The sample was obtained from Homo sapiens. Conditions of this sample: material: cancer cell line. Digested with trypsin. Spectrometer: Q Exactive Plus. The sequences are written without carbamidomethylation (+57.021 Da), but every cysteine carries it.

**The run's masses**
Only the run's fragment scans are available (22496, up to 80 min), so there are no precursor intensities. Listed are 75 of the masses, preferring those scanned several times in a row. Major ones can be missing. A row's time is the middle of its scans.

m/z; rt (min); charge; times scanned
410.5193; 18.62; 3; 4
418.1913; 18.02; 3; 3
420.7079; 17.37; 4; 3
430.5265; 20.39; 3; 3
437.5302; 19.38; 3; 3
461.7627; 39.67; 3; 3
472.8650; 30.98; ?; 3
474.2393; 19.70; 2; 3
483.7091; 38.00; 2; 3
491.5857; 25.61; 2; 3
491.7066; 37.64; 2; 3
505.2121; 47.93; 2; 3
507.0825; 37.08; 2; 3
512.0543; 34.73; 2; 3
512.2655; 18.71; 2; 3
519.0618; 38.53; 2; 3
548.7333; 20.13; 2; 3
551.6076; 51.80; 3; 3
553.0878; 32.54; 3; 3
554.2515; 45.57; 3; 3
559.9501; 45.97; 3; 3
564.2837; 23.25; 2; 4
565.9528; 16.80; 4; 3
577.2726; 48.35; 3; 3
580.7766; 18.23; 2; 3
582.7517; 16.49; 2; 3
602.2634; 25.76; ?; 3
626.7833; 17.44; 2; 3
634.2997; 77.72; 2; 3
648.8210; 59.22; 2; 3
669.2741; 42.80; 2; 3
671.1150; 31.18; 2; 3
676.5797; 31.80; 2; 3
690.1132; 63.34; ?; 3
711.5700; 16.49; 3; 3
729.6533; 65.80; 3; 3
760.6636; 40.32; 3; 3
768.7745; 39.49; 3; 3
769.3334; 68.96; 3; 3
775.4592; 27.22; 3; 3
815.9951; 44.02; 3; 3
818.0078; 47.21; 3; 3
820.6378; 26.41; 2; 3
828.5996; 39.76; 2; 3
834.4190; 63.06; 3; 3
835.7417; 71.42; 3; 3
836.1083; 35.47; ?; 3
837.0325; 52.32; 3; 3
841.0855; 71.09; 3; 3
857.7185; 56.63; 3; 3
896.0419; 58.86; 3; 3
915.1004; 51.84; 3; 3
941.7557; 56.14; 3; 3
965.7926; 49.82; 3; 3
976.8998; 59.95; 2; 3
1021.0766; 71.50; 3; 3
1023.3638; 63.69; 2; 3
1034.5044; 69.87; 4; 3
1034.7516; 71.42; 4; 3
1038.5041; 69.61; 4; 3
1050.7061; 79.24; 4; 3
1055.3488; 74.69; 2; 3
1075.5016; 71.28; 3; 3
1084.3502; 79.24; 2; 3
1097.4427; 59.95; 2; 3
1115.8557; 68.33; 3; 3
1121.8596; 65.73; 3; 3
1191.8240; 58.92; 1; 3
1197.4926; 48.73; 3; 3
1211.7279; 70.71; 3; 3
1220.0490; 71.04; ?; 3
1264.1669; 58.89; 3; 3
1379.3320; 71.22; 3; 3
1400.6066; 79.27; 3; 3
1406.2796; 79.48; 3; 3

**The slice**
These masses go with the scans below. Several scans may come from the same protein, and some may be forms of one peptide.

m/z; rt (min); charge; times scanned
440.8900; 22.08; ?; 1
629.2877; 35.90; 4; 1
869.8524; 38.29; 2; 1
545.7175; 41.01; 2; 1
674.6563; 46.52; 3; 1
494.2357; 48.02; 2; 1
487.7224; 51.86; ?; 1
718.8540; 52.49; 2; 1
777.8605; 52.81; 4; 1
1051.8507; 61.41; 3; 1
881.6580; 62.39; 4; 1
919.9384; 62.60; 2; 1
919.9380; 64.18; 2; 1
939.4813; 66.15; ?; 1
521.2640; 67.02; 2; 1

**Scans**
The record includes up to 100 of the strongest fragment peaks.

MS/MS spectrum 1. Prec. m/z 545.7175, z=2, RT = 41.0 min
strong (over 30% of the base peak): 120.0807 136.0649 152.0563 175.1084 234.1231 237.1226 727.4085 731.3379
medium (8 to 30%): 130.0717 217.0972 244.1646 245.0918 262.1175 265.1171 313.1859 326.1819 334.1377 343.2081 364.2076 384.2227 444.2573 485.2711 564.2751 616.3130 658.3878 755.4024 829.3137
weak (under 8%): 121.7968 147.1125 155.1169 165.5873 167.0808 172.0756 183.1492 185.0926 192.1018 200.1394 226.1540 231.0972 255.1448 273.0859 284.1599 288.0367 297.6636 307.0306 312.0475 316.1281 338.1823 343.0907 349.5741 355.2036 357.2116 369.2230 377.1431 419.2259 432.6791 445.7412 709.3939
Assigned peaks: 147.1125 = y1+ +K; 244.1646 = y2+ +P; 829.3137 = y7+; 262.1175 = b2+ +NF; 377.1431 = b3+ +D; 226.1540 = y2-H2O+; 313.1859 = y3-H3PO4+; 384.2227 = y4-H3PO4+; 485.2711 = y5-H3PO4+; 616.3130 = y6-H3PO4+; 731.3379 = y7-H3PO4+; 245.0918 = b2-NH3+; 234.1231 = a2+; 120.0807 = Imm-F
Top candidate: NFDMTAS[+79.9663]PK
Probability correct: 0.98

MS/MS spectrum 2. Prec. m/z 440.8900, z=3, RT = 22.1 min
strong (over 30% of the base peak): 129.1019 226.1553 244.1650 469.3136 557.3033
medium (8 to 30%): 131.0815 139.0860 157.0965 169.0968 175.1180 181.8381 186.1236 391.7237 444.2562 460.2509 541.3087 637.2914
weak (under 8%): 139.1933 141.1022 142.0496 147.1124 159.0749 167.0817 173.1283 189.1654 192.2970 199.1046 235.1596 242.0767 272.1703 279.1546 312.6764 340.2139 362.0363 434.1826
Assigned peaks: 147.1124 = y1+ +K; 244.1650 = y2+ +P; 469.3136 = y4+ +PK; 235.1596 = y4++; 186.1236 = b2+ +GK; 129.1019 = y1-H2O+; 226.1553 = y2-H2O+; 169.0968 = b2-NH3+
Top candidate: GKPSS[+79.9663]DTVPKPK
Probability correct: 0.30
Other possibilities: GKPS[+79.9663]SDTVPKPK (0.30); GKPSSDT[+79.9663]VPKPK (0.15); another sequence or form (0.25)
Same sequence; the site is what is uncertain.

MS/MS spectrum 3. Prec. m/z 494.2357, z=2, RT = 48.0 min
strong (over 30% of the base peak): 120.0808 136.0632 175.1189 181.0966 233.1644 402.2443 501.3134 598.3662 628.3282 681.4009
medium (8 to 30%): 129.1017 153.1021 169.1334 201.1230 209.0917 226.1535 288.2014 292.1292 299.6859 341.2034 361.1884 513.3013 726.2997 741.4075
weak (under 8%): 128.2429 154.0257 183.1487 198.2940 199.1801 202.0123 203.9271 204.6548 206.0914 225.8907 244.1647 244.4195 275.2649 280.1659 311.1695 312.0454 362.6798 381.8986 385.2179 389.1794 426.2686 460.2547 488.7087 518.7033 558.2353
Assigned peaks: 175.1189 = y1+ +R; 288.2014 = y2+ +I; 402.2443 = y3+ +N; 501.3134 = y4+ +V; 598.3662 = y5+ +P; 299.6859 = y5++; 209.0917 = b2+ +[-17.0265]-QP; 385.2179 = y3-NH3+; 681.4009 = y6-H3PO4+; 341.2034 = y6-H3PO4++; 292.1292 = b3-H3PO4+; 389.1794 = b4-H3PO4+; 181.0966 = a2+; 311.1695 = int PVN
Top candidate: [-17.0265]-QPT[+79.9663]PVNIR
Probability correct: 0.99

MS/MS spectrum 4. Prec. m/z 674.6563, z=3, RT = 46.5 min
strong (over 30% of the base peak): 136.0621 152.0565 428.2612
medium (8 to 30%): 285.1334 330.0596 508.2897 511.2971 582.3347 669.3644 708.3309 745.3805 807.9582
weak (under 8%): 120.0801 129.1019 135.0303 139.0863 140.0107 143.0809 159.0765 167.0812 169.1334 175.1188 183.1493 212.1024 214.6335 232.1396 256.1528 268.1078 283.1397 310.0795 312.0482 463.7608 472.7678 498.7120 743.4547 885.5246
Assigned peaks: 175.1188 = y1+ +R; 232.1396 = y2+ +G; 428.2612 = y4+ +PV; 214.6335 = y4++; 143.0809 = b2+ +AA; 310.0795 = b3+ +S[+79.9663]; 511.2971 = y5-H3PO4+; 256.1528 = y5-H3PO4++; 582.3347 = y6-H3PO4+; 669.3644 = y7-H3PO4+; 807.9582 = y16-H3PO4++; 212.1024 = b3-H3PO4+; 885.5246 = b9-H3PO4+
Top candidate: AAS[+79.9663]PPRPLLSNASAT[+79.9663]PVGR
Probability correct: 0.99

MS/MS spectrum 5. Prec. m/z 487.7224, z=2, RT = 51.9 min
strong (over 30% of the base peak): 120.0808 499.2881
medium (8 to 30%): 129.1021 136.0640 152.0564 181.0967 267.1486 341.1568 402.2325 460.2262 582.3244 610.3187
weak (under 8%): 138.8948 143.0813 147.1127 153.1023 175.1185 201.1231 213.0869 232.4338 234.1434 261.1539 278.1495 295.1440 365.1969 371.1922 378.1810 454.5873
Assigned peaks: 147.1127 = y1+ +K; 234.1434 = y2+ +S; 402.2325 = y4+ +PA; 499.2881 = y5+ +P; 295.1440 = b2+ +FF; 129.1021 = y1-H2O+; 582.3244 = y6-H3PO4+; 365.1969 = y7-H3PO4++; 378.1810 = b3-H3PO4+; 267.1486 = a2+; 120.0808 = Imm-F
Top candidate: FFT[+79.9663]PPASK
Probability correct: 0.98

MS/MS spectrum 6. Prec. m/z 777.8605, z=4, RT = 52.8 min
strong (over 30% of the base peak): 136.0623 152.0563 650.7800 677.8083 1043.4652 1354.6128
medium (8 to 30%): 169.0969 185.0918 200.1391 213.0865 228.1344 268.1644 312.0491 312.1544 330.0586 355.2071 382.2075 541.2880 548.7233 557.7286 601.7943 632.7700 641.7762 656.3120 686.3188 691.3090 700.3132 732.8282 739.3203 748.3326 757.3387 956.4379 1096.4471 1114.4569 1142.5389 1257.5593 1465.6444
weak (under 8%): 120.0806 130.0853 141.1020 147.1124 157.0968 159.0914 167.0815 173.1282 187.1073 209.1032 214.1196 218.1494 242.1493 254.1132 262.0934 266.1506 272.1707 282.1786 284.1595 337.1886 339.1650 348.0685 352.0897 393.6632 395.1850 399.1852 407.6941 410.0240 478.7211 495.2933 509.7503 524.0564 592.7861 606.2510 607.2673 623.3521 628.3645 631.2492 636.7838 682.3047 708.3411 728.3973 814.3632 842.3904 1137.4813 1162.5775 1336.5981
Assigned peaks: 147.1124 = y1+ +K; 218.1494 = y2+ +A; 355.2071 = y3+ +H; 541.2880 = y4+ +W; 656.3120 = y5+ +D; 842.3904 = y6+ +W; 956.4379 = y8+ +GG; 478.7211 = y8++; 1043.4652 = y9+ +S; 1142.5389 = y10+ +V; 1257.5593 = y11+ +D; 1354.6128 = y12+ +P; 677.8083 = y12++; 185.0918 = b2+ +SP; 352.0897 = b3+ +S[+79.9663]; 393.6632 = b7++; 650.7800 = b13++; 700.3132 = b14++ +V; 757.3387 = b15++ +N; 130.0853 = y1-NH3+; 200.1391 = y2-H2O+; 1336.5981 = y12-H2O+; 1465.6444 = y13-NH3+; 732.8282 = y13-H2O++; 167.0815 = b2-H2O+; 254.1132 = b3-H3PO4+; 631.2492 = b6-H2O+; 1114.4569 = b11-H2O+; 557.7286 = b11-H2O++; 606.2510 = b12-H2O++; 601.7943 = b13-H3PO4++; 641.7762 = b13-H2O++; 691.3090 = b14-H2O++; 708.3411 = b15-H3PO4++; 748.3326 = b15-H2O++; 157.0968 = a2+; 141.1020 = int PA-CO; 169.0969 = int PA; 187.1073 = int VS; 209.1032 = int HA; 213.0865 = int PD; 214.1196 = int VN; 228.1344 = int NI; 242.1493 = int IQ; 268.1644 = int PAV; 312.1544 = int PDV; 382.2075 = int PAVN; 399.1852 = int PDVS; 495.2933 = int PAVNI; 623.3521 = int PAVNIQ; 159.0914 = Imm-W
Top candidate: SPS[+79.9663]PTVHASSTPAVNIQPDVSGGWDWHAK
Probability correct: 0.90
Other possibilities: S[+79.9663]PSPTVHASSTPAVNIQPDVSGGWDWHAK (0.05)
Same sequence; the site is what is uncertain.

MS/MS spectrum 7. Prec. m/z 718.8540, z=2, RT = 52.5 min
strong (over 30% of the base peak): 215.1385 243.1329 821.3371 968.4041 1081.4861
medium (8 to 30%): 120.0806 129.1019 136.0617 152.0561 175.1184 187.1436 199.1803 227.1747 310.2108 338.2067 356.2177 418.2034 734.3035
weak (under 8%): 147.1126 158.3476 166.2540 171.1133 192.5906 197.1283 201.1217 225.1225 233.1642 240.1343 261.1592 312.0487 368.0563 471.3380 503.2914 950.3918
Assigned peaks: 175.1184 = y1+ +R; 418.2034 = y3+ +NE; 734.3035 = y6+ +NSD; 821.3371 = y7+ +S; 968.4041 = y8+ +F; 1081.4861 = y9+ +L; 243.1329 = b2+ +EL; 356.2177 = b3+ +I; 950.3918 = y8-H2O+; 225.1225 = b2-H2O+; 338.2067 = b3-H2O+; 215.1385 = a2+; 199.1803 = int LI-CO; 227.1747 = int LI; 233.1642 = int LF-CO; 261.1592 = int LF; 120.0806 = Imm-F
Top candidate: ELILFSNSDNER
Probability correct: 0.99

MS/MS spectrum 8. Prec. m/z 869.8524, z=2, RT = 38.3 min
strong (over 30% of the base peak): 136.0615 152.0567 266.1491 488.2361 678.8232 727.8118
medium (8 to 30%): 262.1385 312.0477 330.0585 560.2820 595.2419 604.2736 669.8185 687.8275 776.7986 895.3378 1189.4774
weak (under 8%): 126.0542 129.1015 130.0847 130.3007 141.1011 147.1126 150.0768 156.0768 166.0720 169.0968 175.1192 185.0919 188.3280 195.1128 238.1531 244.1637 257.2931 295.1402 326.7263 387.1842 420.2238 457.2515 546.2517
Assigned peaks: 147.1126 = y1+ +K; 262.1385 = y2+ +D; 488.2361 = y4+ +PE; 895.3378 = y7+ +PET[+79.9663]; 776.7986 = y14++; 129.1015 = y1-H2O+; 130.0847 = y1-NH3+; 1189.4774 = y11-H3PO4+; 595.2419 = y11-H3PO4++; 727.8118 = y14-H3PO4++; 169.0968 = b2-H2O+; 266.1491 = b3-H2O+; 185.0919 = int SP; 195.1128 = int PP; 420.2238 = int PPAPG
Top candidate: VSPPAPGS[+79.9663]APET[+79.9663]PEDK
Probability correct: 0.90

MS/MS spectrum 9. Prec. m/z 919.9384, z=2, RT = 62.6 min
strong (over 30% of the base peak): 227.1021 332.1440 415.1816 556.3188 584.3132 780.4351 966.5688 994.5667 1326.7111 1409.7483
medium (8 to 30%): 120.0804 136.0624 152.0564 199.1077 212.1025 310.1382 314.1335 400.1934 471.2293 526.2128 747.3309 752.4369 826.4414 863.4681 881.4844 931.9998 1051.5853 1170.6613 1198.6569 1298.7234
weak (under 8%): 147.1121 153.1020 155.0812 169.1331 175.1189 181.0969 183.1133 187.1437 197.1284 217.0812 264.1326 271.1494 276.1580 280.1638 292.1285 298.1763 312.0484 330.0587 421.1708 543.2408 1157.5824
Assigned peaks: 332.1440 = y3+ +PES; 271.1494 = b2+ +RN; 400.1934 = b3+ +E; 471.2293 = b4+ +A; 584.3132 = b5+ +L; 780.4351 = b7+ +PV; 881.4844 = b8+ +T; 994.5667 = b9+ +L; 1051.5853 = b10+ +G; 1198.6569 = b11+ +F; 1326.7111 = b12+ +Q; 217.0812 = y2-H2O+; 314.1335 = y3-H2O+; 415.1816 = y4-H3PO4+; 543.2408 = y5-H3PO4+; 747.3309 = y7-H3PO4+; 1157.5824 = y11-H3PO4+; 863.4681 = b8-H2O+; 1409.7483 = b13-H3PO4+; 556.3188 = a5+; 752.4369 = a7+; 966.5688 = a9+; 1170.6613 = a11+; 1298.7234 = a12+; 169.1331 = int PV-CO; 197.1284 = int PV; 199.1077 = int PE-CO; 227.1021 = int PE; 280.1638 = int PVT-H2O; 298.1763 = int PVT; 120.0804 = Imm-F
Top candidate: RNEALPVTLGFQT[+79.9663]PES
Probability correct: 0.99

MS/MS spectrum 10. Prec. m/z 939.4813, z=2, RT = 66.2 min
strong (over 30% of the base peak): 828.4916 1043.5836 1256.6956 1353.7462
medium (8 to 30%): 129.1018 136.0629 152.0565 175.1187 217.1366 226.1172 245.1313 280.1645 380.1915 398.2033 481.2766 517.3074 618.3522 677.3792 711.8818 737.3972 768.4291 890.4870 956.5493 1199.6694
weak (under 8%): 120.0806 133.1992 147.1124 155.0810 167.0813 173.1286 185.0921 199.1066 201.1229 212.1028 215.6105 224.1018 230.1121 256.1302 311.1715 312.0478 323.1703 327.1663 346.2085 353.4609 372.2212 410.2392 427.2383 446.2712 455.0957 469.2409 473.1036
Assigned peaks: 175.1187 = y1+ +R; 446.2712 = y4+ +SLA; 517.3074 = y5+ +A; 618.3522 = y6+ +T; 828.4916 = y8+ +PL; 956.5493 = y9+ +Q; 1043.5836 = y10+ +S; 1199.6694 = y12+ +GV; 1256.6956 = y13+ +G; 1353.7462 = y14+ +P; 677.3792 = y14++; 245.1313 = b2+ +ML; 711.8818 = y15-H3PO4++; 768.4291 = y16-H3PO4++; 427.2383 = b4-H3PO4+; 737.3972 = b8-H3PO4+; 217.1366 = a2+; 890.4870 = p-H3PO4++; 155.0810 = int PG; 173.1286 = int SL-CO; 201.1229 = int SL; 212.1028 = int PGG; 226.1172 = int QP; 311.1715 = int PGGV; 398.2033 = int PGGVS
Top candidate: MLLS[+79.9663]PGGVSQPLTASLAR
Probability correct: 0.99

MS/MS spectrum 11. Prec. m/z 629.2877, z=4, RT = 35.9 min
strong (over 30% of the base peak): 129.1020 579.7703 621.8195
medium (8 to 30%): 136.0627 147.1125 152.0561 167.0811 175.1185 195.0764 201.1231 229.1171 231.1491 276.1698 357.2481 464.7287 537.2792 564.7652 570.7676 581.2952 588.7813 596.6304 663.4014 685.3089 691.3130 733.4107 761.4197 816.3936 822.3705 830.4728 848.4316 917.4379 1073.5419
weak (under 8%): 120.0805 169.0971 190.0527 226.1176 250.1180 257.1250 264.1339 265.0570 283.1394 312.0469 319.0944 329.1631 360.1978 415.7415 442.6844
Assigned peaks: 147.1125 = y1+ +K; 357.2481 = y3+ +PI; 733.4107 = y7+; 848.4316 = y8+ +D; 1073.5419 = y10+ +PQ; 537.2792 = y10++; 822.3705 = y16++; 276.1698 = b2+ +KF; 129.1020 = y1-H2O+; 120.0805 = Imm-F
Top candidate: KFPS[+79.9663]PPHSSN[+0.9840]GHSPQDTSTSPIK
Probability correct: 0.85
Other possibilities: another sequence or form (0.15)

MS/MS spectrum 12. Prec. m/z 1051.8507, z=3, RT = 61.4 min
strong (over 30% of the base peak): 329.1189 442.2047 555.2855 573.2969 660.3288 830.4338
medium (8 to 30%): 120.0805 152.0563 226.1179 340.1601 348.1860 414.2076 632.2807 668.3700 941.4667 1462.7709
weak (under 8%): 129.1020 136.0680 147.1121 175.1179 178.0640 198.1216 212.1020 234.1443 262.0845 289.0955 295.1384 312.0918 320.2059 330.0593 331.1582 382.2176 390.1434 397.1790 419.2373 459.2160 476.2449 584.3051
Assigned peaks: 147.1121 = y1+ +K; 234.1443 = y2+ +S; 348.1860 = y3+ +N; 476.2449 = y4+ +Q; 573.2969 = y5+ +P; 660.3288 = y6+ +S; 830.4338 = y8+ +GL; 329.1189 = b3+ +[+43.0058]-GNN; 442.2047 = b4+ +I; 555.2855 = b5+ +L; 668.3700 = b6+ +I; 1462.7709 = b14+; 129.1020 = y1-H2O+; 331.1582 = y3-NH3+; 459.2160 = y4-NH3+; 941.4667 = y9-NH3+; 312.0918 = b3-NH3+; 414.2076 = a4+; 198.1216 = int PQ-CO; 226.1179 = int PQ; 262.0845 = int CT; 289.0955 = int CQ; 340.1601 = int PQN; 390.1434 = int TCQ
Top candidate: [+43.0058]-GNNILIVAHASSLEACTCQLQGLSPQNSK
Probability correct: 0.35
Other possibilities: another sequence or form (0.65)

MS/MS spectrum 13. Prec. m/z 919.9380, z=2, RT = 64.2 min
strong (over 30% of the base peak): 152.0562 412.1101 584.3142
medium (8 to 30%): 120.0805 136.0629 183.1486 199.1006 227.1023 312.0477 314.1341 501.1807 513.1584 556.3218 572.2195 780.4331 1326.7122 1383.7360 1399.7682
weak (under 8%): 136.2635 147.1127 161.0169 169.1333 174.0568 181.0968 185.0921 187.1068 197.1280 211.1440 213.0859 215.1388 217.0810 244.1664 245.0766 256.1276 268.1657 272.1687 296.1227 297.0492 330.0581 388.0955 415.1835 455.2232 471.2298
Same precursor as scan 9, but 2 min later. A modification may sit on another residue here, which would move the fragments between the two sites. The peaks in common include that scan's b4+, b5+, b7+ and b12+.
Assigned peaks: 412.1101 = y3+ +PES[+79.9663]; 513.1584 = y4+ +T; 471.2298 = b4+; 584.3142 = b5+ +L; 780.4331 = b7+ +PV; 1326.7122 = b12+; 217.0810 = y2-H3PO4+; 297.0492 = y2-H2O+; 314.1341 = y3-H3PO4+; 415.1835 = y4-H3PO4+; 556.3218 = a5+; 169.1333 = int PV-CO; 183.1486 = int LP-CO; 197.1280 = int PV; 211.1440 = int LP; 215.1388 = int TL; 227.1023 = int PE; 120.0805 = Imm-F
Top candidate: RNEALPVTLGFQTPES[+79.9663]
Probability correct: 0.80
Other possibilities: RNEALPVTLGFQT[+79.9663]PES (0.10)
Same sequence; the site is what is uncertain.

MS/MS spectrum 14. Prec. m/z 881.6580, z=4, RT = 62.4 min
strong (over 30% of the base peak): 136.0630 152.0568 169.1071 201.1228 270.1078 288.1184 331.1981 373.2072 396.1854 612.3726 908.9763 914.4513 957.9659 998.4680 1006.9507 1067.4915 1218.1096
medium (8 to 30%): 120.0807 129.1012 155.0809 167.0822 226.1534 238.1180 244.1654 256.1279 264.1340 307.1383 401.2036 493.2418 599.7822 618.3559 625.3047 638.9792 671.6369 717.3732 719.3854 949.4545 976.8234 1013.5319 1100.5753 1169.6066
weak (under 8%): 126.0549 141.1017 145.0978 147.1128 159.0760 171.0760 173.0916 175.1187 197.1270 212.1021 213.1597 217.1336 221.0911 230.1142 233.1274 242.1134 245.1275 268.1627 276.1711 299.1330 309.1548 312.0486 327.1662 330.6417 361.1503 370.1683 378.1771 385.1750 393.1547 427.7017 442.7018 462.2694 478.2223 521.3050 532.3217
Assigned peaks: 147.1128 = y1+ +K; 244.1654 = y2+ +P; 331.1981 = y3+ +S; 612.3726 = y6+ +PLA; 599.7822 = y11++; 1006.9507 = y17++; 671.6369 = y17+++; 173.0916 = b2+ +AT; 288.1184 = b3+ +D; 401.2036 = b4+ +I; 129.1012 = y1-H2O+; 226.1534 = y2-H2O+; 1100.5753 = y11-H3PO4+; 957.9659 = y17-H3PO4++; 1218.1096 = y23-H3PO4++; 155.0809 = b2-H2O+; 270.1078 = b3-H2O+; 145.0978 = a2+; 373.2072 = a4+; 159.0760 = int AS; 197.1270 = int PV; 212.1021 = int ASA-H2O; 217.1336 = int PF-CO; 230.1142 = int ASA; 238.1180 = int PAS-H2O; 245.1275 = int PF; 256.1279 = int PAS; 268.1627 = int PVA; 276.1711 = int FK; 327.1662 = int PASA; 462.2694 = int PPPVA; 521.3050 = int PPVAGV; 120.0807 = Imm-F
Top candidate: ATDIPASAS[+79.9663]PPPVAGVPFFKQS[+79.9663]PGHQS[+79.9663]PLASPK
Probability correct: 0.70
Other possibilities: ATDIPAS[+79.9663]ASPPPVAGVPFFKQS[+79.9663]PGHQS[+79.9663]PLASPK (0.20)
Same sequence; the site is what is uncertain.

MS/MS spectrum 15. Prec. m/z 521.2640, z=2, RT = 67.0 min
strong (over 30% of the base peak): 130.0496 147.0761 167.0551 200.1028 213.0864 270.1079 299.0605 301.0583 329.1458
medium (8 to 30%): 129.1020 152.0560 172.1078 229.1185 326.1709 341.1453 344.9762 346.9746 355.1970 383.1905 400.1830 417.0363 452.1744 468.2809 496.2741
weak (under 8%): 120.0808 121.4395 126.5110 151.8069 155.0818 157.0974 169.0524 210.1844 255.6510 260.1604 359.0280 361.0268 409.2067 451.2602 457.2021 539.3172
Assigned peaks: 147.0761 = y1+ +Q; 260.1604 = y2+ +L; 200.1028 = b2+ +[+43.0058]-GV; 329.1458 = b3+ +E; 400.1830 = b4+ +A; 457.2021 = b5+ +G; 130.0496 = y1-NH3+; 172.1078 = a2+; 270.1079 = int GPD; 326.1709 = int PDL; 341.1453 = int AGPD; 383.1905 = int GPDL
Top candidate: [+43.0058]-GVEAGPDLLQ
Probability correct: 0.90

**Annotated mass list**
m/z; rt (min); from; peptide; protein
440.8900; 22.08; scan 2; GKPSS[+79.9663]DTVPKPK (only a guess); TOP2B, if the peptide is right
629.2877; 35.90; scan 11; KFPS[+79.9663]PPHSSN[+0.9840]GHSPQDTSTSPIK; ZMYND8
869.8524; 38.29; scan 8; VSPPAPGS[+79.9663]APET[+79.9663]PEDK; MYO9B
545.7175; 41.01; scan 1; NFDMTAS[+79.9663]PK; ZMYND8
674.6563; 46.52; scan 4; AAS[+79.9663]PPRPLLSNASAT[+79.9663]PVGR; ANLN
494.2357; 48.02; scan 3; [-17.0265]-QPT[+79.9663]PVNIR; CHTOP
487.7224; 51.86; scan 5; FFT[+79.9663]PPASK; VIRMA
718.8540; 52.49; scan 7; ELILFSNSDNER; TOP2B (or a close relative)
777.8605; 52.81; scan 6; SPS[+79.9663]PTVHASSTPAVNIQPDVSGGWDWHAK (site uncertain); DNAJC6 (or a close relative)
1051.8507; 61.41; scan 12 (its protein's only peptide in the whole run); [+43.0058]-GNNILIVAHASSLEACTCQLQGLSPQNSK (only a guess); UBASH3B, if the peptide is right (rests on one peptide)
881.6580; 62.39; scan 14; ATDIPASAS[+79.9663]PPPVAGVPFFKQS[+79.9663]PGHQS[+79.9663]PLASPK (site uncertain); ZNF687
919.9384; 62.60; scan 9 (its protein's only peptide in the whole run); RNEALPVTLGFQT[+79.9663]PES; CKAP2L (rests on one peptide)
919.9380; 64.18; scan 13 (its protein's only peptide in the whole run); RNEALPVTLGFQTPES[+79.9663] (site uncertain); CKAP2L (rests on one peptide)
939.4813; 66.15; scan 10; MLLS[+79.9663]PGGVSQPLTASLAR; CCDC137
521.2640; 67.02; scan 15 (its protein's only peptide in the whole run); [+43.0058]-GVEAGPDLLQ; SYNCRIP (or a close relative) (rests on one peptide)

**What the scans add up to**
- Scans 1 and 11: 2 peptides of MYND-type zinc finger-containing chromatin reader ZMYND8 (ZMYND8, Q9ULU4). These scans cover residues 21-43 and 400-408 of its 1186 residues.